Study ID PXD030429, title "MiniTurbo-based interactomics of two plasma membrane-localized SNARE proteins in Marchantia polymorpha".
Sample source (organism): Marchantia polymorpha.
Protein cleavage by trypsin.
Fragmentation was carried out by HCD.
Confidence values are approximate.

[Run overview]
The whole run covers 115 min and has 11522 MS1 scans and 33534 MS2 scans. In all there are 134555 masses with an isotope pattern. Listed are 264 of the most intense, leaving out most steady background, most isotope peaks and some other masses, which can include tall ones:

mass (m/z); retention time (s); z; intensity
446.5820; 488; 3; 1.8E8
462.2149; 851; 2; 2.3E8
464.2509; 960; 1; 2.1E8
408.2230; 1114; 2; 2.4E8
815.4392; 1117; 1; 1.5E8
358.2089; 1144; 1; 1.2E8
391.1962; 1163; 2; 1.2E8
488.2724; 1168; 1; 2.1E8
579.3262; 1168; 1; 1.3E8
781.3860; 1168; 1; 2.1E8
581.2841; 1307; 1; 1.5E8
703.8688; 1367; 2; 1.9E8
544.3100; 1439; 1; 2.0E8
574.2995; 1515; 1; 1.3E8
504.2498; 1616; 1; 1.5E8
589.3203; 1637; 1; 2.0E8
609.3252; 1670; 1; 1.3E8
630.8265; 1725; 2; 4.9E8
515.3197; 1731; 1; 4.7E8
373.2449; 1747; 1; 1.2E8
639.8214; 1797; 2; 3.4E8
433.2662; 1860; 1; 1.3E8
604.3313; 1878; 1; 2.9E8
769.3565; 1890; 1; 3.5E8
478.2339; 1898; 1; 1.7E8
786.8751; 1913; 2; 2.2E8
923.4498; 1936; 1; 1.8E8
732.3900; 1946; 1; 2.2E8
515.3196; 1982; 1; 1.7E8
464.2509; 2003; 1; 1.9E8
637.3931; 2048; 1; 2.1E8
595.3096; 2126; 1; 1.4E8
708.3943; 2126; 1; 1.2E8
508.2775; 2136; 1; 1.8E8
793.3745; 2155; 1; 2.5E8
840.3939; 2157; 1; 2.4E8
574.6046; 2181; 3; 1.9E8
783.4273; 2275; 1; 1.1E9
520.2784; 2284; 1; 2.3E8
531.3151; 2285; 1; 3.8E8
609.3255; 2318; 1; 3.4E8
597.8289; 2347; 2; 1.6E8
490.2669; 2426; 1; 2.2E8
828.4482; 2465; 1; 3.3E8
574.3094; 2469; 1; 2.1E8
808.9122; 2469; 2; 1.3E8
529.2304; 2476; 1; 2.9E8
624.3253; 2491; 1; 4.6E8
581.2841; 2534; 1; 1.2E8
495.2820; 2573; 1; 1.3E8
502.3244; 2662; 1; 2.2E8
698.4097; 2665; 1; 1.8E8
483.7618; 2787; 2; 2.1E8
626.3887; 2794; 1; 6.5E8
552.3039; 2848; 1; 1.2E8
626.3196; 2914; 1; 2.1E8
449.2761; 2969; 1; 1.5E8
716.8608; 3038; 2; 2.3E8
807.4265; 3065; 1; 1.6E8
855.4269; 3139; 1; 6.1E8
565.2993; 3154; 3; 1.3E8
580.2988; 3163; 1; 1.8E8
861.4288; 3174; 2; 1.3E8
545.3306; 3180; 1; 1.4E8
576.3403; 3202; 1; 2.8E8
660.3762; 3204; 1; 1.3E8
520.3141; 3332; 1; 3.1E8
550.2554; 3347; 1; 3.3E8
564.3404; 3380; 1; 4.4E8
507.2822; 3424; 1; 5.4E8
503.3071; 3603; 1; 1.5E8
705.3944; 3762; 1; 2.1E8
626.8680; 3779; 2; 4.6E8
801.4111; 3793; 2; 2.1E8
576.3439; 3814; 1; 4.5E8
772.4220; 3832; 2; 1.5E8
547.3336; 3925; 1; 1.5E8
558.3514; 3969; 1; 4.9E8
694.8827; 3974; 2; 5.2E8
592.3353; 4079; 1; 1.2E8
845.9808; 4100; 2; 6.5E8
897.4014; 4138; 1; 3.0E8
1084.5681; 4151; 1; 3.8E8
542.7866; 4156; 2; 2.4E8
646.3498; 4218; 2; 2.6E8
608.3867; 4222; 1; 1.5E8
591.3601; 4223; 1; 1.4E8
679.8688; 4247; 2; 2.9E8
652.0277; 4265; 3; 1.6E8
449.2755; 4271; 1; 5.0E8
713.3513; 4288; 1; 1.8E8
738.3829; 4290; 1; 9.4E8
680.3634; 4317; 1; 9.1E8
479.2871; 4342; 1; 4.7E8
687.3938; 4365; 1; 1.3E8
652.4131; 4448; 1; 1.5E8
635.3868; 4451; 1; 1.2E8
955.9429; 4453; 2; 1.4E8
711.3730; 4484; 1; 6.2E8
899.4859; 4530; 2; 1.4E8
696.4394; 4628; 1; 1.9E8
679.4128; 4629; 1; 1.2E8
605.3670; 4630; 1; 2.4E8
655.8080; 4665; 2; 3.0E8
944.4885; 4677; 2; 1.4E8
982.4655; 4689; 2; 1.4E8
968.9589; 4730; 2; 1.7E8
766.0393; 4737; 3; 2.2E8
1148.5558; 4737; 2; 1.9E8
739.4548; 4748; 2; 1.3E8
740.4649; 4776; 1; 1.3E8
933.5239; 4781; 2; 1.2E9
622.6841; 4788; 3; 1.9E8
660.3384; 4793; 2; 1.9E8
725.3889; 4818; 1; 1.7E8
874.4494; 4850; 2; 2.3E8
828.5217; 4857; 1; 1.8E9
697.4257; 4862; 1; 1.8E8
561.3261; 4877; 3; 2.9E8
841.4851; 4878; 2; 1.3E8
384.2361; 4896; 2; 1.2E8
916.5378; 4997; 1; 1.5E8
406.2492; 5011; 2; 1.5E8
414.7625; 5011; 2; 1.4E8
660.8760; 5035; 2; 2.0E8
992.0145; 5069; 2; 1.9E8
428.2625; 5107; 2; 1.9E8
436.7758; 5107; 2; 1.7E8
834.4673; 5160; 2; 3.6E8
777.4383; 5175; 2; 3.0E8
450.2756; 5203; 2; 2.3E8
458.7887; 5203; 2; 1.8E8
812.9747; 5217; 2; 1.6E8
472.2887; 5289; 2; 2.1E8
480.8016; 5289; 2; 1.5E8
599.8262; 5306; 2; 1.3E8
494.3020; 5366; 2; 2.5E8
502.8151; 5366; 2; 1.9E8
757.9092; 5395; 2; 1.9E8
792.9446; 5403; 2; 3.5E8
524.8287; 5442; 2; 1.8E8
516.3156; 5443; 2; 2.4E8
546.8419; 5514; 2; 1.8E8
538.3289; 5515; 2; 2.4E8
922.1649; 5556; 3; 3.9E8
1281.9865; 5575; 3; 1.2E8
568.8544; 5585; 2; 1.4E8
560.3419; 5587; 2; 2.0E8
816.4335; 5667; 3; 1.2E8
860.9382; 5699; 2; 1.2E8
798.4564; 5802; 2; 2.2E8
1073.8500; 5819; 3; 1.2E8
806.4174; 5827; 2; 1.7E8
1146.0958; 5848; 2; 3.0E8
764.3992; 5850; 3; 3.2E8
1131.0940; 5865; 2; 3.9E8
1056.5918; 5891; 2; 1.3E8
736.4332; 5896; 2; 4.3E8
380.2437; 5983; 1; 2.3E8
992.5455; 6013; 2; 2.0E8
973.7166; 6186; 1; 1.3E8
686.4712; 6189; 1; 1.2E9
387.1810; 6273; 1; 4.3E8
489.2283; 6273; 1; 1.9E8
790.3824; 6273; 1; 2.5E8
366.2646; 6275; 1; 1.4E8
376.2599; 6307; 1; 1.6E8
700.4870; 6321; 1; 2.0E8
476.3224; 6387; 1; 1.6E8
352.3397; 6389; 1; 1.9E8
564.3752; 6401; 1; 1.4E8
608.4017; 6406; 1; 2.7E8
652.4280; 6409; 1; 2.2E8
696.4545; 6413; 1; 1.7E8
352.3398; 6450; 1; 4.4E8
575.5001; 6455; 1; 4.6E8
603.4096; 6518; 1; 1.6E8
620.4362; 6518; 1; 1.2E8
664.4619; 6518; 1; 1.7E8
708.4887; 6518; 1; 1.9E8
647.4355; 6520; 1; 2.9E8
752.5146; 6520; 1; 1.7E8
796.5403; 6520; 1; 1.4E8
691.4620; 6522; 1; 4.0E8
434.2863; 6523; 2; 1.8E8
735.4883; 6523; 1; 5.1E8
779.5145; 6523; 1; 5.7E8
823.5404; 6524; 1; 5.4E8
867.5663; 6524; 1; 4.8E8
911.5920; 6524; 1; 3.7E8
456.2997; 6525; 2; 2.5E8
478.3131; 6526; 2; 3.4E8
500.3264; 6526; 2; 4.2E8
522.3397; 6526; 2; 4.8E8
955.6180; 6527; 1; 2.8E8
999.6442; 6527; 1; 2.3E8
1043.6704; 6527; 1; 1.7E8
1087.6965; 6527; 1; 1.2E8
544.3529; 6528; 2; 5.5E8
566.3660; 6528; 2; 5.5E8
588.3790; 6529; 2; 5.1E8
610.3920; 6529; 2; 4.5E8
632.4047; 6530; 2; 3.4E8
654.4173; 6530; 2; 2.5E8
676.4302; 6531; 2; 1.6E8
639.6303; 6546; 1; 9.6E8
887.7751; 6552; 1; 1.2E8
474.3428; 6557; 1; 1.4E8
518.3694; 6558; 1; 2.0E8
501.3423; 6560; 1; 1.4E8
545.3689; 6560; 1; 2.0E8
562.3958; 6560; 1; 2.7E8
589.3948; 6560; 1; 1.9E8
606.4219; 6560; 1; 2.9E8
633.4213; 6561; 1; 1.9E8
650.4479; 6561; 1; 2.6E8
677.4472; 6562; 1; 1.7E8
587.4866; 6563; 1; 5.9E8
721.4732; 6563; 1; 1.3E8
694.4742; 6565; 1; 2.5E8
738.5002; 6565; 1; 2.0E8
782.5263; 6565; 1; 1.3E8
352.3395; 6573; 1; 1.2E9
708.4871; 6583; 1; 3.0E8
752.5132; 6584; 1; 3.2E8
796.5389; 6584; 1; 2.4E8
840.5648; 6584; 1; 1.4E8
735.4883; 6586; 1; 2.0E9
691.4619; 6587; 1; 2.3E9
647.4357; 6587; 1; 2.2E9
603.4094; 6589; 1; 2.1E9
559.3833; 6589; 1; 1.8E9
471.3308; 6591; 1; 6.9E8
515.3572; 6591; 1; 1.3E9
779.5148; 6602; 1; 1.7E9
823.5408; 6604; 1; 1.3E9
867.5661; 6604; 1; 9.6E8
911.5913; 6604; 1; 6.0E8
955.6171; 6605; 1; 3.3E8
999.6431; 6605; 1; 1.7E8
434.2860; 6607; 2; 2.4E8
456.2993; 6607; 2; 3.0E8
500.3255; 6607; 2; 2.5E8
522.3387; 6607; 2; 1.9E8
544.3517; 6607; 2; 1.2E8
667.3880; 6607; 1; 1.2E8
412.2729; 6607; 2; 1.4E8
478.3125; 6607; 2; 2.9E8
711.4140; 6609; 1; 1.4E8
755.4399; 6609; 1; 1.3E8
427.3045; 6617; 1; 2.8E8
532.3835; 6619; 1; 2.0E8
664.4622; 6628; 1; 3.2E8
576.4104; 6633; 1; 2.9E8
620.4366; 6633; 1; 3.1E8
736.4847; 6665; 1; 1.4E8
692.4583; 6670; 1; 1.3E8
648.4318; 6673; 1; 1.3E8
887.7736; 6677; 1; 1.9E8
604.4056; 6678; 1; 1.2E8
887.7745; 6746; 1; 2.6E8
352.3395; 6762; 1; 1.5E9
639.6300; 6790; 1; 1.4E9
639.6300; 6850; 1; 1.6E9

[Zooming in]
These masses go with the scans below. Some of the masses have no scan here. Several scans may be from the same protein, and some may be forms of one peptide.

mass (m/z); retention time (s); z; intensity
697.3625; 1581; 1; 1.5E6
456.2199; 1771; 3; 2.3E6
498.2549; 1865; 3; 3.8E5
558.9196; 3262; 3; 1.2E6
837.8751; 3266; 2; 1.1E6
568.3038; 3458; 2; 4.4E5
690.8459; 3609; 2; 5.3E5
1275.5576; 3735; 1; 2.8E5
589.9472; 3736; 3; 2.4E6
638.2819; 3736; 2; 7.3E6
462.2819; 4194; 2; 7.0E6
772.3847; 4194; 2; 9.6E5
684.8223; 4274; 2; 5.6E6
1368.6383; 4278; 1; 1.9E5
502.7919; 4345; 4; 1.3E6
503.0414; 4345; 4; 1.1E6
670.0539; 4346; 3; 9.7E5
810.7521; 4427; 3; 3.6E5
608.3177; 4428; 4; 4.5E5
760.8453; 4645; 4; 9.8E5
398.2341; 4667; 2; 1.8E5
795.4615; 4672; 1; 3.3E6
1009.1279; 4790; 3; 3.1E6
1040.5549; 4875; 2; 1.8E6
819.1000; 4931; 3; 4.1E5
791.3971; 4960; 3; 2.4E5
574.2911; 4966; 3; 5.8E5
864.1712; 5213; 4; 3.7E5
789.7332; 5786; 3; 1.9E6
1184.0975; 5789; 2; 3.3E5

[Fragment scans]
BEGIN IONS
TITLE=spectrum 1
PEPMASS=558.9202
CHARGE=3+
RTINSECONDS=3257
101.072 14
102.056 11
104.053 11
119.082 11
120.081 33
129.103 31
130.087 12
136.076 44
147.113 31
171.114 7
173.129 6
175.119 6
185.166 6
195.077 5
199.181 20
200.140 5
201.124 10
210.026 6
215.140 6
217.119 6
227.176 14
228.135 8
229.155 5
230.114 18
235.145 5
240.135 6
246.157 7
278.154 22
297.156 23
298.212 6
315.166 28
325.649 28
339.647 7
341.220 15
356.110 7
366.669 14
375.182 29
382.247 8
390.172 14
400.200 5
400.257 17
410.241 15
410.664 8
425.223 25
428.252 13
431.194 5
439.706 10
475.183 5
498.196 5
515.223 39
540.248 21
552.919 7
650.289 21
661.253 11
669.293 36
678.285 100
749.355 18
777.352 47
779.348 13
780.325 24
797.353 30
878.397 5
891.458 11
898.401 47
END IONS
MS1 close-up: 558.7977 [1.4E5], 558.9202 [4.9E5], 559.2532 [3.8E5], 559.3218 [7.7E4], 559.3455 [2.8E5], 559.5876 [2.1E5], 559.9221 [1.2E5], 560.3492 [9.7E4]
Peak assignments: 147.113 = y1 +K | 278.154 = y2 +M | 425.223 = y3 +F | 540.248 = y4 +D | 669.293 = y5 +E | 797.353 = y6 +Q | 898.401 = y7 +T | 400.200 = b3 +NER | 515.223 = b4 +D | 678.285 = b5 +Y | 339.647 = b5^2+ | 777.352 = b6 +V | 878.397 = b7 +T | 439.706 = b7^2+ | 129.103 = y1-H2O | 130.087 = y1-NH3 | 779.348 = y6-H2O | 780.325 = y6-NH3 | 390.172 = y6-H2O^2+ | 498.196 = b4-NH3 | 661.253 = b5-NH3 | 431.194 = b7-NH3^2+ | 650.289 = a5 | 749.355 = a6 | 552.919 = prec-H2O^3+ | 173.129 = int. VT-CO | 201.124 = int. VT | 230.114 = int. TQ | 101.072 = immonium Q | 102.056 = immonium E | 104.053 = immonium M | 120.081 = immonium F | 136.076 = immonium Y
Sequences that fit:
1. NERDYVTQEDFMK 0.99
Protein: AAA+ ATPase domain-containing protein (AXG93_2550s1050, A0A176VLC5)

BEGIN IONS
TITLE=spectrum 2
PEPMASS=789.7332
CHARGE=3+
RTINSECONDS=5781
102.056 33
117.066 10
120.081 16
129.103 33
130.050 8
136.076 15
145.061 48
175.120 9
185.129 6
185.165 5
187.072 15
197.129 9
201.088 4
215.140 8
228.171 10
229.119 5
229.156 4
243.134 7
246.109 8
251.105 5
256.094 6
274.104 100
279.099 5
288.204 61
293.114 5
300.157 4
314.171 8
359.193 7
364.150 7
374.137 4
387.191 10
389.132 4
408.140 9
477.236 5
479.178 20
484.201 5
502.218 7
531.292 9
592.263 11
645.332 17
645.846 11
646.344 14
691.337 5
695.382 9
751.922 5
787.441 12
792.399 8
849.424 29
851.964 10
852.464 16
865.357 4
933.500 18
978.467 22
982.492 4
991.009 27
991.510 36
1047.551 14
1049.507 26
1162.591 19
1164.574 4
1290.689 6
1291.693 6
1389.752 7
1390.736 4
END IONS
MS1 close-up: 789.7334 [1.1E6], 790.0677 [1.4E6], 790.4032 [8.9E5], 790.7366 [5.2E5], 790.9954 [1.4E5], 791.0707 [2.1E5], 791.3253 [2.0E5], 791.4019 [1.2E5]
Peak assignments: 175.120 = y1 +R | 288.204 = y2 +L | 531.292 = y5 +GAD | 645.332 = y6 +N | 792.399 = y7 +F | 849.424 = y8 +G | 978.467 = y9 +E | 1049.507 = y10 +A | 1162.591 = y11 +L | 1290.689 = y12 +K | 645.846 = y12^2+ | 695.382 = y13^2+ +V | 751.922 = y14^2+ +I | 787.441 = y15^2+ +A | 851.964 = y16^2+ +E | 933.500 = y17^2+ +Y | 991.009 = y18^2+ +D | 1047.551 = y19^2+ +I | 145.061 = b2 +SG | 274.104 = b3 +E | 387.191 = b4 +I | 502.218 = b5 +D | 865.357 = b8 +YEA | 982.492 = y18-NH3^2+ | 256.094 = b3-H2O | 484.201 = b5-H2O | 117.066 = a2 | 246.109 = a3 | 359.193 = a4 | 185.129 = int. AI | 187.072 = int. GE | 201.088 = int. EA | 215.140 = int. EI-CO | 228.171 = int. VK | 229.119 = int. ID | 243.134 = int. EI | 251.105 = int. DY-CO | 279.099 = int. DY | 293.114 = int. YE | 300.157 = int. GEI | 314.171 = int. EAI | 364.150 = int. YEA | 408.140 = int. DYE | 477.236 = int. YEAI | 479.178 = int. DYEA | 102.056 = immonium E | 120.081 = immonium F | 136.076 = immonium Y | 646.344 = y12^2+ 13C | 852.464 = y16^2+ 13C | 991.510 = y18^2+ 13C | 1291.693 = y12 13C
Sequences that fit:
1. SGEIDYEAIVKLAEGFNGADLR 0.99
Protein: AAA+ ATPase domain-containing protein (AXG93_2550s1050, A0A176VLC5)

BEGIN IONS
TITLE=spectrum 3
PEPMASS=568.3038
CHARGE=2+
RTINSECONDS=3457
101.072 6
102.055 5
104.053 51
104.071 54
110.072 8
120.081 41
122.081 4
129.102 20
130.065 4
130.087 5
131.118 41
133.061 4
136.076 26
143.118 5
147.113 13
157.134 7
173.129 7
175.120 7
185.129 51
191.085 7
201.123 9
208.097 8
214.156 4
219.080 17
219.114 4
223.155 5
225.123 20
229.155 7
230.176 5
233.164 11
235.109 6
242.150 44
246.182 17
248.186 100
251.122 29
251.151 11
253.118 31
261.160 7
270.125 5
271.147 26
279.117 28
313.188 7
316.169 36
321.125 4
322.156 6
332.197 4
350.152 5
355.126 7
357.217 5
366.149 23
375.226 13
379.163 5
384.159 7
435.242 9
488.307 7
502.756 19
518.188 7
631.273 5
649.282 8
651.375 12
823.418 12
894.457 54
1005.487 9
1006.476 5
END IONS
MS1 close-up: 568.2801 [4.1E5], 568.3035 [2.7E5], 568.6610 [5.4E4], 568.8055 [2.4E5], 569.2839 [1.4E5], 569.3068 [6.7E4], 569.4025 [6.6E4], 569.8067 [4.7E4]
Peak assignments: 147.113 = y1 +K | 246.182 = y2 +V | 375.226 = y3 +E | 488.307 = y4 +L | 651.375 = y5 +Y | 823.418 = y7 +GD | 894.457 = y8 +A | 242.150 = b2 +IQ | 313.188 = b3 +A | 129.102 = y1-H2O | 130.087 = y1-NH3 | 229.155 = y2-NH3 | 357.217 = y3-H2O | 1005.487 = y9-NH3 | 502.756 = y9-H2O^2+ | 225.123 = b2-NH3 | 631.273 = b6-NH3 | 214.156 = a2 | 101.072 = immonium Q | 102.055 = immonium E | 136.076 = immonium Y
Sequences that fit:
1. IQAGDYLEVK 0.99
Protein: FAD-binding PCMH-type domain-containing protein (MARPO_0013s0153, A0A2R6XIP6)

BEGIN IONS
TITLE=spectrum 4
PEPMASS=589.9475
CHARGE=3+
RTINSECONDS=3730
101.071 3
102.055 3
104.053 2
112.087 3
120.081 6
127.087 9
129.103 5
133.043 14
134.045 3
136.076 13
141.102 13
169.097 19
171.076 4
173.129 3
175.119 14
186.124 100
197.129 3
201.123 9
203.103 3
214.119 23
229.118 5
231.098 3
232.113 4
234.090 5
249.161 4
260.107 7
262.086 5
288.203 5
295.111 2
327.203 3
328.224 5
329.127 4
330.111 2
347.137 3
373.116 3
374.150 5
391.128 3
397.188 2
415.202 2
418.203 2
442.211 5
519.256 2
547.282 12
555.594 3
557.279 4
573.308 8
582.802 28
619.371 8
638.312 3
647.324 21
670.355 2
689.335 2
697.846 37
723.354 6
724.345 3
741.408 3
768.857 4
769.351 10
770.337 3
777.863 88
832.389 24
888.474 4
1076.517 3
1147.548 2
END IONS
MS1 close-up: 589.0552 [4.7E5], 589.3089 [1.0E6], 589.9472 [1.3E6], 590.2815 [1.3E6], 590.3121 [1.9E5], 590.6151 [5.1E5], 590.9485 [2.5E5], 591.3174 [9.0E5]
Peak assignments: 175.119 = y1 +R | 418.203 = y3 +NE | 547.282 = y9^2+ | 582.802 = y10^2+ +A | 647.324 = y11^2+ +E | 697.846 = y12^2+ +T | 777.863 = y13^2+ +C[Carbamidomethyl] | 214.119 = b2 +NV | 374.150 = b3 +C[Carbamidomethyl] | 557.279 = y4-NH3 | 741.408 = y6-NH3 | 888.474 = y7-NH3 | 638.312 = y11-H2O^2+ | 689.335 = y12-NH3^2+ | 768.857 = y13-H2O^2+ | 769.351 = y13-NH3^2+ | 186.124 = a2 | 203.103 = int. TE-CO | 231.098 = int. TE | 232.113 = int. VC[Carbamidomethyl]-CO | 234.090 = int. C[Carbamidomethyl]T-CO | 260.107 = int. VC[Carbamidomethyl] | 262.086 = int. C[Carbamidomethyl]T | 373.116 = int. C[Carbamidomethyl]TE-H2O | 391.128 = int. C[Carbamidomethyl]TE | 102.055 = immonium E | 104.053 = immonium M | 112.087 = immonium R-NH3 | 120.081 = immonium F | 133.043 = immonium C(cam) | 134.045 = immonium C(cam) 13C
Sequences that fit:
1. NVC[Carbamidomethyl]TEAGMFAIRNER 0.99
Protein: AAA+ ATPase domain-containing protein (AXG93_2550s1050, A0A176VLC5)

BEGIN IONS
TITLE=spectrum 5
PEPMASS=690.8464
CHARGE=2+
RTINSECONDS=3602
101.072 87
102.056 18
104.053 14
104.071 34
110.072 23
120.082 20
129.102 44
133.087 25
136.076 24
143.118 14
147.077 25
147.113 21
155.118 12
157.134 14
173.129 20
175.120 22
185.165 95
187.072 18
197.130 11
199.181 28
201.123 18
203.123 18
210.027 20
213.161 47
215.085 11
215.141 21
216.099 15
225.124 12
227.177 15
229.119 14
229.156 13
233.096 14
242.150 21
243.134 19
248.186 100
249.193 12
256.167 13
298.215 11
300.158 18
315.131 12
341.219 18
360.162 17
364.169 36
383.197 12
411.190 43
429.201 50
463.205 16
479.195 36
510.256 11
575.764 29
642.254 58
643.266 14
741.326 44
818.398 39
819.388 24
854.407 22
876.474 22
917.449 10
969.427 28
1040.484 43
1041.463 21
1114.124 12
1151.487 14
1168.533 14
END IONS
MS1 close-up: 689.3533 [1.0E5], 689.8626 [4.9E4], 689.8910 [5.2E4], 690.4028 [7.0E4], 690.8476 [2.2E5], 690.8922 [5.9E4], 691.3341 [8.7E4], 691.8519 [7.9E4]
Peak assignments: 147.113 = y1 +K | 364.169 = y3 +C[Carbamidomethyl]G | 479.195 = y4 +D | 642.254 = y5 +Y | 741.326 = y6 +V | 854.407 = y7 +L | 969.427 = y8 +D | 1040.484 = y9 +A | 1168.533 = y10 +Q | 213.161 = b2 +VL | 341.219 = b3 +Q | 129.102 = y1-H2O | 1151.487 = y10-NH3 | 575.764 = y10-H2O^2+ | 510.256 = b5-NH3 | 185.165 = a2 | 300.158 = int. ADL | 315.131 = int. QAD | 101.072 = immonium Q | 136.076 = immonium Y
Sequences that fit:
1. VLQADLVYDC[Carbamidomethyl]GK 0.99
Protein: FAD-binding PCMH-type domain-containing protein (MARPO_0013s0153, A0A2R6XIP6)

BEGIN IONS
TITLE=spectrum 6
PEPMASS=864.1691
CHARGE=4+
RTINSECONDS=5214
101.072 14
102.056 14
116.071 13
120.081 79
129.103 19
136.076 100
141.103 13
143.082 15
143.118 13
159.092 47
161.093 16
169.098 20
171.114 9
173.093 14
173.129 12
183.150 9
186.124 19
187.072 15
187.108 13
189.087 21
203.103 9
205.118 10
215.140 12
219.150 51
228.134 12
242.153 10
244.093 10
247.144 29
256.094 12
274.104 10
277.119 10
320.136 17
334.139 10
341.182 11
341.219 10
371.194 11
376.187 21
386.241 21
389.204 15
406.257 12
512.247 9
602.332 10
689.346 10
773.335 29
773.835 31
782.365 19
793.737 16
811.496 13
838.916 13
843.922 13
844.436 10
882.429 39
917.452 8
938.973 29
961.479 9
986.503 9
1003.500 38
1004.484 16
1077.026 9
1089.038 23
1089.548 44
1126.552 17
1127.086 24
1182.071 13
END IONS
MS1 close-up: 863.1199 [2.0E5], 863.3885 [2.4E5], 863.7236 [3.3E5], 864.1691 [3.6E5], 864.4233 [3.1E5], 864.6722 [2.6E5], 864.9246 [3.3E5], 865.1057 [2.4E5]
Peak assignments: 386.241 = y4 | 811.496 = y8 | 406.257 = y8^2+ | 843.922 = y15^2+ | 917.452 = y16^2+ +F | 1089.038 = y20^2+ | 1182.071 = y21^2+ +W | 189.087 = b2 +TS | 129.103 = y1-H2O | 512.247 = b6-H2O | 161.093 = a2 | 228.134 = int. GIG | 244.093 = int. GEG | 334.139 = int. EGF | 341.219 = int. GIGI | 101.072 = immonium Q | 102.056 = immonium E | 120.081 = immonium F | 136.076 = immonium Y | 159.092 = immonium W | 1089.548 = y20^2+ 13C
Sequences that fit:
1. TSGNGIGIGEGFWGAQSFPHYDEFSPLSKPAAK as its M+1 isotope 0.55
2. TSGN[Deamidated]GIGIGEGFWGAQSFPHYDEFSPLSKPAAK 0.05
The 1 Da shift has two readings: isotope or deamidation.
Protein: FAD-binding PCMH-type domain-containing protein (MARPO_0013s0153, A0A2R6XIP6), if the peptide is right

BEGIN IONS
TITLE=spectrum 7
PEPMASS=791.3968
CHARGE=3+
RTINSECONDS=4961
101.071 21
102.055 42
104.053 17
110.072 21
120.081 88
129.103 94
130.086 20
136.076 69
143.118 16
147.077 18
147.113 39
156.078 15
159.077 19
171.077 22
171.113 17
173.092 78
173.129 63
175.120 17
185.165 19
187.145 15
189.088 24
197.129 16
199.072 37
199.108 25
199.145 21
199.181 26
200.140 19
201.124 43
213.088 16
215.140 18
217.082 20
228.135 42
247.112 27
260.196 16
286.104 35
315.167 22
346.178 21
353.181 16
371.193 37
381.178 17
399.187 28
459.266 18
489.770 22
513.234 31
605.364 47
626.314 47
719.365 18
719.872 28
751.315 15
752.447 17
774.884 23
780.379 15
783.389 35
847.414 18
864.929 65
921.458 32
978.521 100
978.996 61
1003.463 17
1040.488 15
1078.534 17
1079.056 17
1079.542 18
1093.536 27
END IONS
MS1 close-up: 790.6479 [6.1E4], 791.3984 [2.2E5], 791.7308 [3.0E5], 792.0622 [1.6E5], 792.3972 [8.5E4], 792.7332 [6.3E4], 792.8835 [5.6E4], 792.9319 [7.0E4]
Peak assignments: 147.113 = y1 +K | 260.196 = y2 +L | 605.364 = y5 +PTF | 752.447 = y6 +F | 978.521 = y8 +PE | 489.770 = y8^2+ | 1093.536 = y9 +D | 719.365 = y12^2+ +SEK | 783.389 = y13^2+ +Q | 864.929 = y14^2+ +Y | 921.458 = y15^2+ +L | 1078.534 = y18^2+ +SLN | 217.082 = b2 +ES | 129.103 = y1-H2O | 130.086 = y1-NH3 | 774.884 = y13-NH3^2+ | 199.072 = b2-H2O | 286.104 = b3-H2O | 399.187 = b4-H2O | 513.234 = b5-H2O | 626.314 = b6-H2O | 102.055 = a1 | 189.088 = a2 | 171.113 = int. PT-CO | 173.129 = int. SL-CO | 199.108 = int. PT | 200.140 = int. LN-CO | 201.124 = int. SL | 213.088 = int. DP | 228.135 = int. LN | 315.167 = int. SLN | 346.178 = int. FPT | 101.071 = immonium Q | 120.081 = immonium F | 136.076 = immonium Y | 719.872 = y12^2+ 13C
Sequences that fit:
1. ESSLNLYQSEKDPEFPTFLK 0.99
Protein: FAD-binding PCMH-type domain-containing protein (MARPO_0013s0153, A0A2R6XIP6)

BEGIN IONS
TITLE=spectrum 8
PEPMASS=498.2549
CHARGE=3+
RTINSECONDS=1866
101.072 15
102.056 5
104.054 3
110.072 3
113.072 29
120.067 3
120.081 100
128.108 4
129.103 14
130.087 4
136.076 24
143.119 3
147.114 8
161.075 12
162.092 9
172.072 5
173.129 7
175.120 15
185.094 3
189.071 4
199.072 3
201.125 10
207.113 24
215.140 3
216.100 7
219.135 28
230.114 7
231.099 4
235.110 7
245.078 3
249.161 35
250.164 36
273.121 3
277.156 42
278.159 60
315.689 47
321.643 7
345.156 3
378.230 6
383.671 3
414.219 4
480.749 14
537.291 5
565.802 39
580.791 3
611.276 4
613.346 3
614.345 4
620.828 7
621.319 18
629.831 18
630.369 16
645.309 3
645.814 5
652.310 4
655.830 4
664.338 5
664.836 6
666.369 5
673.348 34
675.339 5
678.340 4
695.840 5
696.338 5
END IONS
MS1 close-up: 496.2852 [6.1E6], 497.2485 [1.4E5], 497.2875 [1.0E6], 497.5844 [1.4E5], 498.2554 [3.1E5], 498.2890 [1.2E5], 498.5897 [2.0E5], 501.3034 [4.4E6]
Peak assignments: 175.120 = y1 +R | 630.369 = y5 | 315.689 = y5^2+ | 480.749 = y8^2+ +SQD | 537.291 = y9^2+ +L | 565.802 = y10^2+ +G | 629.831 = y11^2+ +Q | 673.348 = y12^2+ +S | 235.110 = b2 +FS | 613.346 = y5-NH3 | 620.828 = y11-H2O^2+ | 621.319 = y11-NH3^2+ | 664.338 = y12-H2O^2+ | 664.836 = y12-NH3^2+ | 345.156 = b3-H2O | 207.113 = a2 | 173.129 = int. LS-CO | 201.125 = int. LS | 216.100 = int. SQ | 273.121 = int. SQG | 101.072 = immonium Q | 120.081 = immonium F
Sequences that fit:
1. FSQGLSQDPTTRR 0.99
Protein: Photosystem I P700 chlorophyll a apoprotein A2 (psaB, P06408)

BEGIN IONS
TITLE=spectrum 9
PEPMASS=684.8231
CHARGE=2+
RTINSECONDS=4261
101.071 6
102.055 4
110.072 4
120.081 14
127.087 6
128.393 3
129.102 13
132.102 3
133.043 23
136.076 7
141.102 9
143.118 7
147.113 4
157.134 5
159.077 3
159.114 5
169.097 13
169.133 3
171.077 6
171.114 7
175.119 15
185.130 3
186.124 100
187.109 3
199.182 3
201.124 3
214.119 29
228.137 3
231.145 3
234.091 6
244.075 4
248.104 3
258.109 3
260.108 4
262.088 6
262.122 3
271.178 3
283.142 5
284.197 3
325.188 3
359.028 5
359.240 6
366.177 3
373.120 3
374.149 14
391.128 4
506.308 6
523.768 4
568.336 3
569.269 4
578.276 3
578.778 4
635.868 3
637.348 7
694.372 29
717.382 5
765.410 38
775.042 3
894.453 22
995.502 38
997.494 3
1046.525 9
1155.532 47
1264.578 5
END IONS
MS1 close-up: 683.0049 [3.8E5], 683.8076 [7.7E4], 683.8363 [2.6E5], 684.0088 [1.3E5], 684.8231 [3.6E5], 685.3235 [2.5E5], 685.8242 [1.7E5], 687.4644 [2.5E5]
Compared with scan 4, the neutral mass is about 399.19 Da lighter. Recurring here: that scan's b2, b3 and y1.
Peak assignments: 175.119 = y1 +R | 359.240 = y3 +AI | 506.308 = y4 +F | 637.348 = y5 +M | 694.372 = y6 +G | 765.410 = y7 +A | 894.453 = y8 +E | 995.502 = y9 +T | 1155.532 = y10 +C[Carbamidomethyl] | 214.119 = b2 +NV | 374.149 = b3 +C[Carbamidomethyl] | 271.178 = y2-NH3 | 569.269 = y10-H2O^2+ | 186.124 = a2 | 157.134 = int. AI-CO | 185.130 = int. AI | 234.091 = int. C[Carbamidomethyl]T-CO | 244.075 = int. C[Carbamidomethyl]T-H2O | 258.109 = int. EAG | 260.108 = int. VC[Carbamidomethyl] | 262.088 = int. C[Carbamidomethyl]T | 373.120 = int. C[Carbamidomethyl]TE-H2O | 391.128 = int. C[Carbamidomethyl]TE | 102.055 = immonium E | 120.081 = immonium F | 133.043 = immonium C(cam)
Sequences that fit:
1. NVC[Carbamidomethyl]TEAGMFAIR 0.99
Protein: AAA+ ATPase domain-containing protein (AXG93_2550s1050, A0A176VLC5)

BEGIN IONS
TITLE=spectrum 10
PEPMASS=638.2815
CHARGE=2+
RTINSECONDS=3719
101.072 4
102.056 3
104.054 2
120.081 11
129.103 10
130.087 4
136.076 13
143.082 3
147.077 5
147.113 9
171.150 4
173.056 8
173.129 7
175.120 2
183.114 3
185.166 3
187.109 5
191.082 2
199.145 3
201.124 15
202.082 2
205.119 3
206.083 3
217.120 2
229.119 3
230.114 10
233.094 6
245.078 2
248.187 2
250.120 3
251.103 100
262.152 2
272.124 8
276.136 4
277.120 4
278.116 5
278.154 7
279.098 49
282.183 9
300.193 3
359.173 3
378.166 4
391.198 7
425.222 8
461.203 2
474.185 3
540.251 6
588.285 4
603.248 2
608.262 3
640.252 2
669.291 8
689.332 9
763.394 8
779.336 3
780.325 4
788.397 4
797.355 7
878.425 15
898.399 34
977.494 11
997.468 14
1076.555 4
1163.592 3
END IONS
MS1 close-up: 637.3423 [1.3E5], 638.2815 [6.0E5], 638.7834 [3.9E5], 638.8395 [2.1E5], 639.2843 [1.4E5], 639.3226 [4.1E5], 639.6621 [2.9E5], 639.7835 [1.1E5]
Relative to scan 1, the neutral mass is about 399.19 Da lighter. Recurring here: that scan's y1, y2, y3, y4, y5, y6 and y7. Shifted by that mass: scan 1's b5 to 279.098 (b2 here), b6 to 378.166 (b3 here).
Peak assignments: 147.113 = y1 +K | 278.154 = y2 +M | 425.222 = y3 +F | 540.251 = y4 +D | 669.291 = y5 +E | 797.355 = y6 +Q | 898.399 = y7 +T | 997.468 = y8 +V | 279.098 = b2 +DY | 378.166 = b3 +V | 129.103 = y1-H2O | 130.087 = y1-NH3 | 779.336 = y6-H2O | 780.325 = y6-NH3 | 461.203 = b4-H2O | 251.103 = a2 | 173.129 = int. VT-CO | 183.114 = int. VT-H2O | 201.124 = int. VT | 230.114 = int. TQ | 245.078 = int. ED | 474.185 = int. TQED | 101.072 = immonium Q | 102.056 = immonium E | 104.054 = immonium M | 120.081 = immonium F | 136.076 = immonium Y
Sequences that fit:
1. DYVTQEDFMK 0.99
Protein: AAA+ ATPase domain-containing protein (AXG93_2550s1050, A0A176VLC5)

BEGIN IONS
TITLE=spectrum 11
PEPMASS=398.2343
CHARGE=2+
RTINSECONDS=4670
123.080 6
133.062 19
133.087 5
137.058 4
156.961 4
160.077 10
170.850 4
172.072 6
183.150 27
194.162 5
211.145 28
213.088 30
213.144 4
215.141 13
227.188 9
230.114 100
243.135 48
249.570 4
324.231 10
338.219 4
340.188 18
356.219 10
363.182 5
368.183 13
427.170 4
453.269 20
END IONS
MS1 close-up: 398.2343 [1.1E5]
Peak assignments: 133.062 = y1 +N | 230.114 = y2 +P | 243.135 = b2 +IE | 356.219 = b3 +I | 453.269 = b4 +P | 213.088 = y2-NH3 | 215.141 = a2 | 183.150 = int. IP-CO | 211.145 = int. IP | 324.231 = int. IPL | 340.188 = int. EIP
Sequences that fit:
1. IEIPLPN 0.98
Protein: AAA+ ATPase domain-containing protein (AXG93_2550s1050, A0A176VLC5)

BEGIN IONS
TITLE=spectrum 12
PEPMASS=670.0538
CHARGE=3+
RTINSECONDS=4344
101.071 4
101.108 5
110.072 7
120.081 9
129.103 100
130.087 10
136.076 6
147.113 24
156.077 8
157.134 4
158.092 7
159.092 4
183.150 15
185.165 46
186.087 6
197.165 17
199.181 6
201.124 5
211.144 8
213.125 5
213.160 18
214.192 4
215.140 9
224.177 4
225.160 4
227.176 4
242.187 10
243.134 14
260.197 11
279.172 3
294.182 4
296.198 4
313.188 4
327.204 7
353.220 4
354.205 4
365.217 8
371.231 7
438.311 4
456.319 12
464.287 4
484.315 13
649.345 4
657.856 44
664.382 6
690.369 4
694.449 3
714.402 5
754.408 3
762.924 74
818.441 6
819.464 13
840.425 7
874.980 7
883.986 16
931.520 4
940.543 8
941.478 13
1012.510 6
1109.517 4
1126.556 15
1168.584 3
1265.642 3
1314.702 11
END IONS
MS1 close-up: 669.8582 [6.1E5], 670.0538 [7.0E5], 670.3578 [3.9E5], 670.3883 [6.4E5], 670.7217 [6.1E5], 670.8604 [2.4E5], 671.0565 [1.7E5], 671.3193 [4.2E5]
Peak assignments: 147.113 = y1 +K | 260.197 = y2 +L | 1314.702 = y11 | 657.856 = y11^2+ | 714.402 = y12^2+ +L | 762.924 = y13^2+ +P | 819.464 = y14^2+ +I | 883.986 = y15^2+ +E | 242.187 = b2 +KI | 371.231 = b3 +E | 484.315 = b4 +I | 694.449 = b6 +PL | 818.441 = b14^2+ | 874.980 = b15^2+ +I | 931.520 = b16^2+ +L | 129.103 = y1-H2O | 130.087 = y1-NH3 | 649.345 = y11-NH3^2+ | 754.408 = y13-NH3^2+ | 224.177 = b2-H2O | 225.160 = b2-NH3 | 353.220 = b3-H2O | 354.205 = b3-NH3 | 101.108 = a1 | 214.192 = a2 | 456.319 = a4 | 664.382 = prec-NH3^3+ | 183.150 = int. IP-CO | 199.181 = int. IL-CO | 211.144 = int. IP | 215.140 = int. IE-CO | 227.176 = int. IL | 243.134 = int. IE | 101.071 = immonium Q
Sequences that fit:
1. KIEIPLPNEQSRTEILK 0.99
Protein: AAA+ ATPase domain-containing protein (AXG93_2550s1050, A0A176VLC5)
Likely also present: LVNATDNFVAFK (2+), giving 213.160 = b2 | 294.182 = y2 | 327.204 = b3 | 365.217 = y3 | 464.287 = y4 | 840.425 = y7 | 941.478 = y8 | 1012.510 = y9 | 1126.556 = y10

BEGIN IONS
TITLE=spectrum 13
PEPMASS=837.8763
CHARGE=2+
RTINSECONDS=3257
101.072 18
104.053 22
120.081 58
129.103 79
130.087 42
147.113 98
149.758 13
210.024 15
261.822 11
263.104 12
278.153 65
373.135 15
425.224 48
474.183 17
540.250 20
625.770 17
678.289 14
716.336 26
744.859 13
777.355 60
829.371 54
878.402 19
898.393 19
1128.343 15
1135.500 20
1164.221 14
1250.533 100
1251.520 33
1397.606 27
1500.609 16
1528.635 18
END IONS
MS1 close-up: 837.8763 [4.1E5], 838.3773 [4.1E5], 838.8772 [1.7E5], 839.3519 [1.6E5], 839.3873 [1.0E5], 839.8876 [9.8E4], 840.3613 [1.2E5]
The same neutral mass as scan 1, in a different charge state and at about the same time. The peaks in common include that scan's b5, b6, b7, y1, y2, y3, y4 and y7.
Peak assignments: 147.113 = y1 +K | 278.153 = y2 +M | 425.224 = y3 +F | 540.250 = y4 +D | 898.393 = y7 +TQE | 716.336 = y11^2+ | 678.289 = b5 | 777.355 = b6 +V | 878.402 = b7 +T | 1135.500 = b9 +QE | 1250.533 = b10 +D | 625.770 = b10^2+ | 1397.606 = b11 +F | 1528.635 = b12 +M | 129.103 = y1-H2O | 130.087 = y1-NH3 | 829.371 = prec-NH3^2+ | 263.104 = int. DF | 373.135 = int. QED | 474.183 = int. TQED | 101.072 = immonium Q | 104.053 = immonium M | 120.081 = immonium F
Sequences that fit:
1. NERDYVTQEDFMK 0.99
Protein: AAA+ ATPase domain-containing protein (AXG93_2550s1050, A0A176VLC5)

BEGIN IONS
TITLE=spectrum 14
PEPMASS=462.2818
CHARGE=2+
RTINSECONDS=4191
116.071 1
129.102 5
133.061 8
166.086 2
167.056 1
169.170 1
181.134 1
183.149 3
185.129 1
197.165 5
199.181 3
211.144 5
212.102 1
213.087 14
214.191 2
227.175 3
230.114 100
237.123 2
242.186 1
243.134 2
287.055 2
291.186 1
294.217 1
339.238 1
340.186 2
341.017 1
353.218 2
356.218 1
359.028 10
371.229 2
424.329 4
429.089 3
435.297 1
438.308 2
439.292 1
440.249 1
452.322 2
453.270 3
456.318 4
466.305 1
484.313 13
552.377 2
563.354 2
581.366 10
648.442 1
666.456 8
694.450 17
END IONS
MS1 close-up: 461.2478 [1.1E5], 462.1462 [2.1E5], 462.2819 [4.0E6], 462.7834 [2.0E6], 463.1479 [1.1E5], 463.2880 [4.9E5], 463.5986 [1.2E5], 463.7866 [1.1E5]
Against scan 11, the neutral mass is about 128.09 Da heavier. Recurring here: that scan's y1 and y2. Moved by the same mass: that scan's b2 to 371.229 (b3 here), b3 to 484.313 (b4 here), b4 to 581.366 (b5 here).
Peak assignments: 133.061 = y1 +N | 230.114 = y2 +P | 440.249 = y4 +PL | 242.186 = b2 +KI | 371.229 = b3 +E | 484.313 = b4 +I | 581.366 = b5 +P | 291.186 = b5^2+ | 694.450 = b6 +L | 212.102 = y2-H2O | 213.087 = y2-NH3 | 353.218 = b3-H2O | 466.305 = b4-H2O | 563.354 = b5-H2O | 214.191 = a2 | 456.318 = a4 | 666.456 = a6 | 183.149 = int. IP-CO | 211.144 = int. IP | 243.134 = int. IE | 340.186 = int. EIP | 356.218 = int. IEI | 453.270 = int. IEIP
Sequences that fit:
1. KIEIPLPN 0.99
Protein: AAA+ ATPase domain-containing protein (AXG93_2550s1050, A0A176VLC5)

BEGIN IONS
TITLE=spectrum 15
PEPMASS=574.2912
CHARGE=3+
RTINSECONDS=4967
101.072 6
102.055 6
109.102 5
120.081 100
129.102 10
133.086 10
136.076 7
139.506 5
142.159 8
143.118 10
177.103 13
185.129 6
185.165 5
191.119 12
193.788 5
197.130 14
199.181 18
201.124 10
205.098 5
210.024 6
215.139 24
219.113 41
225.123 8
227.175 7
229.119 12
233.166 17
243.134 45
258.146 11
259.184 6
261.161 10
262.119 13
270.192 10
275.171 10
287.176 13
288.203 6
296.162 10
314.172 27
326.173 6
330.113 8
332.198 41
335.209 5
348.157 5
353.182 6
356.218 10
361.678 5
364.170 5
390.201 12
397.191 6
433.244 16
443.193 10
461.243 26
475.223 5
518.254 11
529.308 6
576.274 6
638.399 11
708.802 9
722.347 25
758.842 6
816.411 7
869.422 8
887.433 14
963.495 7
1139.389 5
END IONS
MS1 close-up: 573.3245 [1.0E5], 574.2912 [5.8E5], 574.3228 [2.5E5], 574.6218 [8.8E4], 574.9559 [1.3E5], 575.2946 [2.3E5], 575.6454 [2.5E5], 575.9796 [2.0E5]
Peak assignments: nothing assigned
Sequences that fit: unknown

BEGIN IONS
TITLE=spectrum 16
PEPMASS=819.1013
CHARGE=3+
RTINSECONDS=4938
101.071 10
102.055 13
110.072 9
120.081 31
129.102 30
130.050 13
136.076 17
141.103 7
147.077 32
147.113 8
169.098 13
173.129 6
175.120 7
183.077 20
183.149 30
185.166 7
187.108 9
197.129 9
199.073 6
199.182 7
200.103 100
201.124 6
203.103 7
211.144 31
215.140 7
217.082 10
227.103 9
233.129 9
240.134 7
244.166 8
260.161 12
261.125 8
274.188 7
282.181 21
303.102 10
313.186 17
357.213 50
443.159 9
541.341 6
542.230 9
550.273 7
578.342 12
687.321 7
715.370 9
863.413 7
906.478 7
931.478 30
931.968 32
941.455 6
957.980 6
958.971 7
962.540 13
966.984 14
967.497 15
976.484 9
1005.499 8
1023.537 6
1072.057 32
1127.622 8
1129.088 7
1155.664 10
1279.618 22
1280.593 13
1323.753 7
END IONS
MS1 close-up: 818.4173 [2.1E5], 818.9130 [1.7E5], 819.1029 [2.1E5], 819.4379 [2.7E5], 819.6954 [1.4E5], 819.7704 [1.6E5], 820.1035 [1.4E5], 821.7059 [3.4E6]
Peak assignments: 147.113 = y1 +K | 244.166 = y2 +P | 931.478 = y17^2+ | 966.984 = y18^2+ +A | 1023.537 = y19^2+ +L | 1072.057 = y20^2+ +P | 200.103 = b2 +AQ | 313.186 = b3 +L | 129.102 = y1-H2O | 957.980 = y18-H2O^2+ | 183.077 = b2-NH3 | 282.181 = int. PLA | 101.071 = immonium Q | 102.055 = immonium E | 120.081 = immonium F
Sequences that fit:
1. AQLPLAPEFVSSLSSQENGQKPK 0.90
Protein: MHD domain-containing protein (Mp_7g15640, A0AAF6C016)

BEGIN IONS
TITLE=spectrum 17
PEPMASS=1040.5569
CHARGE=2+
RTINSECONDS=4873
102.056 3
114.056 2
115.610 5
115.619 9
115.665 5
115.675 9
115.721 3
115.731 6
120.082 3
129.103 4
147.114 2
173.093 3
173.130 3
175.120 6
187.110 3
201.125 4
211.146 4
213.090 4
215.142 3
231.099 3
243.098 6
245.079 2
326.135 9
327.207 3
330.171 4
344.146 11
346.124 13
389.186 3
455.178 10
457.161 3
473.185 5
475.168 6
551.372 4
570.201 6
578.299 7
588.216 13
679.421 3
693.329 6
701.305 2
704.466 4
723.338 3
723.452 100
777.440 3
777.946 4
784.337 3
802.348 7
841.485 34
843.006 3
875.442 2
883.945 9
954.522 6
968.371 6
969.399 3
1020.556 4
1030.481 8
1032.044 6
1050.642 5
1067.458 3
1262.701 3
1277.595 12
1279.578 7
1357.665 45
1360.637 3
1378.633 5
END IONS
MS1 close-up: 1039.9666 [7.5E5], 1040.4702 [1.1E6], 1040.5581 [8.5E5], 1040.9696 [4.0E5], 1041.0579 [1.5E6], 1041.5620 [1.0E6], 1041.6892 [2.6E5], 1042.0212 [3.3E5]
Peak assignments: 173.093 = y2 +PG | 723.452 = y7 | 1050.642 = y10 +VLD | 1262.701 = y12 +PD | 1030.481 = b9 | 1357.665 = b12 +VLD | 954.522 = b17^2+ | 1032.044 = prec-NH3^2+ | 551.372 = int. PALLR
Sequences that fit:
1. MIMATNRPDVLDPALLRPG 0.35
Protein: AAA+ ATPase domain-containing protein (AXG93_2550s1050, A0A176VLC5), if the peptide is right

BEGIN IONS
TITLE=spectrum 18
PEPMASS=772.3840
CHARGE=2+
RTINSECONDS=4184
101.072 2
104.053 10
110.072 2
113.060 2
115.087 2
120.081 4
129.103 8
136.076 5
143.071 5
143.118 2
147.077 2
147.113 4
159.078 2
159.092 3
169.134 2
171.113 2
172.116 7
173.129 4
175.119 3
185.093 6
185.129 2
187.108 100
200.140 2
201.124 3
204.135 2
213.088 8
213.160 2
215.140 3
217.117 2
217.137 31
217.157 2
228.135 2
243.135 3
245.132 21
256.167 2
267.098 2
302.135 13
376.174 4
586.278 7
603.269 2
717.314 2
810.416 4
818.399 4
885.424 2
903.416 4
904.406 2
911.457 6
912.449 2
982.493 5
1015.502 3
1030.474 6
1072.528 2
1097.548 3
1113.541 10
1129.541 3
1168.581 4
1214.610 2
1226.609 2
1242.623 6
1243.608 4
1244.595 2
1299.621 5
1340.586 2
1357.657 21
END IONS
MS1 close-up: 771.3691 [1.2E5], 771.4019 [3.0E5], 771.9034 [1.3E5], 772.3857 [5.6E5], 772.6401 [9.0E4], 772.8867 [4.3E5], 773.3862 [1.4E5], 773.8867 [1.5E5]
Peak assignments: 187.108 = y2 +PA | 302.135 = y3 +D | 1097.548 = y10 | 1168.581 = y11 +A | 1299.621 = y12 +M | 245.132 = b2 +MI | 376.174 = b3 +M | 818.399 = b7 | 1030.474 = b9 +PD | 1129.541 = b10 +V | 1242.623 = b11 +L | 1357.657 = b12 +D | 217.137 = a2 | 185.093 = int. PD-CO | 213.088 = int. PD | 213.160 = int. VL | 104.053 = immonium M
Sequences that fit:
1. MIMATNRPDVLDPA 0.99
Protein: AAA+ ATPase domain-containing protein (AXG93_2550s1050, A0A176VLC5)

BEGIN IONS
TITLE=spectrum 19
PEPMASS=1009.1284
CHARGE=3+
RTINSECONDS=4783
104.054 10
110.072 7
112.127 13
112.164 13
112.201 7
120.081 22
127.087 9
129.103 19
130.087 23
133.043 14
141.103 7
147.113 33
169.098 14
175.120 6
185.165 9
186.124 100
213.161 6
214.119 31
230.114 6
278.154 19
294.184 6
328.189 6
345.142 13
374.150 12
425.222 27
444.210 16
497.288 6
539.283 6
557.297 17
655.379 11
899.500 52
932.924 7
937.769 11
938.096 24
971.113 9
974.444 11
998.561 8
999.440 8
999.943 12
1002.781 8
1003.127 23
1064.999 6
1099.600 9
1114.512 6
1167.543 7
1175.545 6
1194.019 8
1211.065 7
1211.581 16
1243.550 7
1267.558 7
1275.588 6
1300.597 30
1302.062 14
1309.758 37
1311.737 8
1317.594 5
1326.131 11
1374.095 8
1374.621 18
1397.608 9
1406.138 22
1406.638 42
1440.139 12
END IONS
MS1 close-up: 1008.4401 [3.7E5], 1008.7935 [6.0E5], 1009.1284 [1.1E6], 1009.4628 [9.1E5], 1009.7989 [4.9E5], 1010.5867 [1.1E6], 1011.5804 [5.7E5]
Peak assignments: 147.113 = y1 +K | 278.154 = y2 +M | 425.222 = y3 +F | 1175.545 = y19^2+ | 1211.065 = y20^2+ +A | 1275.588 = y21^2+ +E | 1326.131 = y22^2+ +T | 1406.138 = y23^2+ +C[Carbamidomethyl] | 214.119 = b2 +NV | 374.150 = b3 +C[Carbamidomethyl] | 932.924 = b16^2+ | 1114.512 = b19^2+ +YVT | 1300.597 = b22^2+ +QED | 1374.095 = b23^2+ +F | 129.103 = y1-H2O | 130.087 = y1-NH3 | 1317.594 = y22-NH3^2+ | 1397.608 = y23-NH3^2+ | 186.124 = a2 | 1002.781 = prec-H2O^3+ | 1003.127 = prec-NH3^3+ | 230.114 = int. TQ | 104.054 = immonium M | 120.081 = immonium F | 133.043 = immonium C(cam) | 1406.638 = y23^2+ 13C
Sequences that fit:
1. NVC[Carbamidomethyl]TEAGMFAIRNERDYVTQEDFMK as its M+1 isotope 0.90
Protein: AAA+ ATPase domain-containing protein (AXG93_2550s1050, A0A176VLC5)

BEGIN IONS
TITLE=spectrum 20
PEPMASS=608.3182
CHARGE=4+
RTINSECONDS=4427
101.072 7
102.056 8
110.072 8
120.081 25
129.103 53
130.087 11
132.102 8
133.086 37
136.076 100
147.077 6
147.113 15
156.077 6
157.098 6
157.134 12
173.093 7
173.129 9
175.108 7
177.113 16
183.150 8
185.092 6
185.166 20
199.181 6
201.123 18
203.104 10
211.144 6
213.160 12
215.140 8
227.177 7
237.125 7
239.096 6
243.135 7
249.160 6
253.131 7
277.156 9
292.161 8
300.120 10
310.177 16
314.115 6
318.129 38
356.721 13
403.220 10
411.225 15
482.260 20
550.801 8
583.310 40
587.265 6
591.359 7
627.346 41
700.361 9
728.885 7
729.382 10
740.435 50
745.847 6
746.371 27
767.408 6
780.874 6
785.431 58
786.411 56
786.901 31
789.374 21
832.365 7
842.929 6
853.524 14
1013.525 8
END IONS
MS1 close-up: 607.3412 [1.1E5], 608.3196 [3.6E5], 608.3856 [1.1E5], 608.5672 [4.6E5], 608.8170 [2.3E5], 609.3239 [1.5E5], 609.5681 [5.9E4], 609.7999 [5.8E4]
Peak assignments: 147.113 = y1 +K | 310.177 = y2 +Y | 411.225 = y3 +T | 482.260 = y4 +A | 583.310 = y5 +T | 292.161 = y5^2+ | 746.371 = y6 +Y | 745.847 = y13^2+ | 789.374 = y14^2+ +S | 227.177 = b2 +IL | 627.346 = b5 +RED | 740.435 = b6 +I | 853.524 = b7 +L | 728.885 = b13^2+ | 786.411 = b14^2+ +D | 842.929 = b15^2+ +L | 129.103 = y1-H2O | 130.087 = y1-NH3 | 147.077 = y2-NH3^2+ | 199.181 = a2 | 173.093 = int. TA | 173.129 = int. LS-CO | 201.123 = int. LS | 249.160 = int. LY-CO | 277.156 = int. LY | 102.056 = immonium E | 136.076 = immonium Y | 729.382 = b13^2+ 13C
Sequences that fit:
1. ILREDILSSAKDDDLYTATYK 0.99
Protein: FAD-binding PCMH-type domain-containing protein (MARPO_0013s0153, A0A2R6XIP6)

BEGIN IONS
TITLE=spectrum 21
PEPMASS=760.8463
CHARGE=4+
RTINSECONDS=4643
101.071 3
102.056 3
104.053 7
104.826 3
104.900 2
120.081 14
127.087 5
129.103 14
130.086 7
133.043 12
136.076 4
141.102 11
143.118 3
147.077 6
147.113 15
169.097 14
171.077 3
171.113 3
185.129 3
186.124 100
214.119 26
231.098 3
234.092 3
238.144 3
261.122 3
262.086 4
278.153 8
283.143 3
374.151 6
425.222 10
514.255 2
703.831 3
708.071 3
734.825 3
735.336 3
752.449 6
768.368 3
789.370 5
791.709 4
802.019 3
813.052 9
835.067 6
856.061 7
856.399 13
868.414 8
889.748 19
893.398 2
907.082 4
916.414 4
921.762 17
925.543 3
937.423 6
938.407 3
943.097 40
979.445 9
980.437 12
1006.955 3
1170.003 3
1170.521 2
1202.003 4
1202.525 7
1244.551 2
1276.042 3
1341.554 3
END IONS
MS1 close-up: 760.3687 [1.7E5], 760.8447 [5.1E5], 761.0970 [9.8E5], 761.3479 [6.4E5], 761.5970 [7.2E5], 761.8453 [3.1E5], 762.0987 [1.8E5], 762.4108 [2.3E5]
Relative to scan 1, the neutral mass is about 1365.62 Da heavier. Recurring here: that scan's y1, y2 and y3.
Peak assignments: 147.113 = y1 +K | 278.153 = y2 +M | 425.222 = y3 +F | 789.370 = y19^3+ | 813.052 = y20^3+ +A | 856.061 = y21^3+ +E | 889.748 = y22^3+ +T | 943.097 = y23^3+ +C[Carbamidomethyl] | 214.119 = b2 +NV | 374.151 = b3 +C[Carbamidomethyl] | 129.103 = y1-H2O | 130.086 = y1-NH3 | 979.445 = y8-H2O | 980.437 = y8-NH3 | 186.124 = a2 | 185.129 = int. AI | 231.098 = int. TE | 234.092 = int. C[Carbamidomethyl]T-CO | 262.086 = int. C[Carbamidomethyl]T | 101.071 = immonium Q | 102.056 = immonium E | 104.053 = immonium M | 120.081 = immonium F | 133.043 = immonium C(cam) | 136.076 = immonium Y | 856.399 = y21^3+ 13C
Sequences that fit:
1. NVC[Carbamidomethyl]TEAGM[Oxidation]FAIRNERDYVTQEDFMK 0.90
Protein: AAA+ ATPase domain-containing protein (AXG93_2550s1050, A0A176VLC5)

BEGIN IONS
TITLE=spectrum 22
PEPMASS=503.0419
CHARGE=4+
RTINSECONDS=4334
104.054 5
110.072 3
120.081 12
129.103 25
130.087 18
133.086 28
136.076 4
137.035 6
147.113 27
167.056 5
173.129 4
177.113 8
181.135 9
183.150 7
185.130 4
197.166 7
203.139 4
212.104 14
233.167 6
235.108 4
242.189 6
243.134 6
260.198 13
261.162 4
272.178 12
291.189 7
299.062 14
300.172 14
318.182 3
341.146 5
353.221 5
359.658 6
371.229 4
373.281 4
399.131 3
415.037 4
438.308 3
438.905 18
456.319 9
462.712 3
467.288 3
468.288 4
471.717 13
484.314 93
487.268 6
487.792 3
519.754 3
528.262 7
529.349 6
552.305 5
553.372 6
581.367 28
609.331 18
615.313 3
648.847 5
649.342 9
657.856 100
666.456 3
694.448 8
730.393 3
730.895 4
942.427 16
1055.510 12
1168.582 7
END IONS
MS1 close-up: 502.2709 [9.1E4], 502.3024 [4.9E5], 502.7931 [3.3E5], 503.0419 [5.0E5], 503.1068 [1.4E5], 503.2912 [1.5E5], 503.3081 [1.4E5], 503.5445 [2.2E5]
Peak assignments: 147.113 = y1 +K | 260.198 = y2 +L | 373.281 = y3 +I | 487.792 = y8^2+ | 552.305 = y9^2+ +E | 609.331 = y10^2+ +N | 657.856 = y11^2+ +P | 438.905 = y11^3+ | 242.189 = b2 +KI | 371.229 = b3 +E | 484.314 = b4 +I | 581.367 = b5 +P | 291.189 = b5^2+ | 694.448 = b6 +L | 129.103 = y1-H2O | 130.087 = y1-NH3 | 648.847 = y11-H2O^2+ | 649.342 = y11-NH3^2+ | 353.221 = b3-H2O | 177.113 = b3-H2O^2+ | 467.288 = b4-NH3 | 456.319 = a4 | 553.372 = a5 | 666.456 = a6 | 212.104 = int. PN | 243.134 = int. IE | 341.146 = int. PNE
Sequences that fit:
1. KIEIPLPNEQSRTEILK as its M+1 isotope 0.99
Protein: AAA+ ATPase domain-containing protein (AXG93_2550s1050, A0A176VLC5)

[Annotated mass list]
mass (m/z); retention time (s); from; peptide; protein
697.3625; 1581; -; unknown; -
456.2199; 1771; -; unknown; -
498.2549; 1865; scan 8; FSQGLSQDPTTRR; psaB
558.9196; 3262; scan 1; NERDYVTQEDFMK; AAA+ ATPase domain-containing protein (A0A176VLC5)
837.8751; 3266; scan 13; NERDYVTQEDFMK; AAA+ ATPase domain-containing protein (A0A176VLC5)
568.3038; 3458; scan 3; IQAGDYLEVK; FAD-binding PCMH-type domain-containing protein (A0A2R6XIP6)
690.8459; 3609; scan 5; VLQADLVYDC[Carbamidomethyl]GK; FAD-binding PCMH-type domain-containing protein (A0A2R6XIP6)
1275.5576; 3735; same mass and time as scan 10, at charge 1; DYVTQEDFMK; AAA+ ATPase domain-containing protein (A0A176VLC5)
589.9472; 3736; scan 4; NVC[Carbamidomethyl]TEAGMFAIRNER; AAA+ ATPase domain-containing protein (A0A176VLC5)
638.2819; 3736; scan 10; DYVTQEDFMK; AAA+ ATPase domain-containing protein (A0A176VLC5)
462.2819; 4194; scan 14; KIEIPLPN; AAA+ ATPase domain-containing protein (A0A176VLC5)
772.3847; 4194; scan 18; MIMATNRPDVLDPA; AAA+ ATPase domain-containing protein (A0A176VLC5)
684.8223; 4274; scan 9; NVC[Carbamidomethyl]TEAGMFAIR; AAA+ ATPase domain-containing protein (A0A176VLC5)
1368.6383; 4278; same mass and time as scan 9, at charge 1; NVC[Carbamidomethyl]TEAGMFAIR; AAA+ ATPase domain-containing protein (A0A176VLC5)
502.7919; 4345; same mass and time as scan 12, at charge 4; KIEIPLPNEQSRTEILK; AAA+ ATPase domain-containing protein (A0A176VLC5)
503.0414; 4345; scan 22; KIEIPLPNEQSRTEILK as its M+1 isotope; AAA+ ATPase domain-containing protein (A0A176VLC5)
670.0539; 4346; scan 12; KIEIPLPNEQSRTEILK; AAA+ ATPase domain-containing protein (A0A176VLC5)
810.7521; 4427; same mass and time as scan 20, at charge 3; ILREDILSSAKDDDLYTATYK; FAD-binding PCMH-type domain-containing protein (A0A2R6XIP6)
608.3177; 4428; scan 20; ILREDILSSAKDDDLYTATYK; FAD-binding PCMH-type domain-containing protein (A0A2R6XIP6)
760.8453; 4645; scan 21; NVC[Carbamidomethyl]TEAGM[Oxidation]FAIRNERDYVTQEDFMK; AAA+ ATPase domain-containing protein (A0A176VLC5)
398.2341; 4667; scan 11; IEIPLPN; AAA+ ATPase domain-containing protein (A0A176VLC5)
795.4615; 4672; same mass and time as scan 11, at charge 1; IEIPLPN; AAA+ ATPase domain-containing protein (A0A176VLC5)
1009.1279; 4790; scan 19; NVC[Carbamidomethyl]TEAGMFAIRNERDYVTQEDFMK as its M+1 isotope; AAA+ ATPase domain-containing protein (A0A176VLC5)
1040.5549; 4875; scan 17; MIMATNRPDVLDPALLRPG (only a guess); AAA+ ATPase domain-containing protein (A0A176VLC5), if the peptide is right
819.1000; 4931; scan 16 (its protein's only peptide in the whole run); AQLPLAPEFVSSLSSQENGQKPK; MHD domain-containing protein (A0AAF6C016) (rests on one peptide)
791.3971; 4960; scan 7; ESSLNLYQSEKDPEFPTFLK; FAD-binding PCMH-type domain-containing protein (A0A2R6XIP6)
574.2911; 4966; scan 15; unknown; -
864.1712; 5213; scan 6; TSGNGIGIGEGFWGAQSFPHYDEFSPLSKPAAK as its M+1 isotope (uncertain); FAD-binding PCMH-type domain-containing protein (A0A2R6XIP6), if the peptide is right
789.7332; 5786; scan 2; SGEIDYEAIVKLAEGFNGADLR; AAA+ ATPase domain-containing protein (A0A176VLC5)
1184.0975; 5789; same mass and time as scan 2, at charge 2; SGEIDYEAIVKLAEGFNGADLR; AAA+ ATPase domain-containing protein (A0A176VLC5)

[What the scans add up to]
- Scans 1, 2, 4, 9, 10, 11, 12, 13, 14, 18, 19, 21 and 22: 10 peptides of AAA+ ATPase domain-containing protein (AXG93_2550s1050, A0A176VLC5). These scans cover residues 329-342, 352-368 and 377-423 of its 447 residues. Scan 17 may belong here too.
- Scans 3, 5, 7 and 20: 4 peptides of FAD-binding PCMH-type domain-containing protein (MARPO_0013s0153, A0A2R6XIP6). These scans cover residues 207-236, 508-528 and 1282-1293 of its 1449 residues. Scan 6 may belong here too.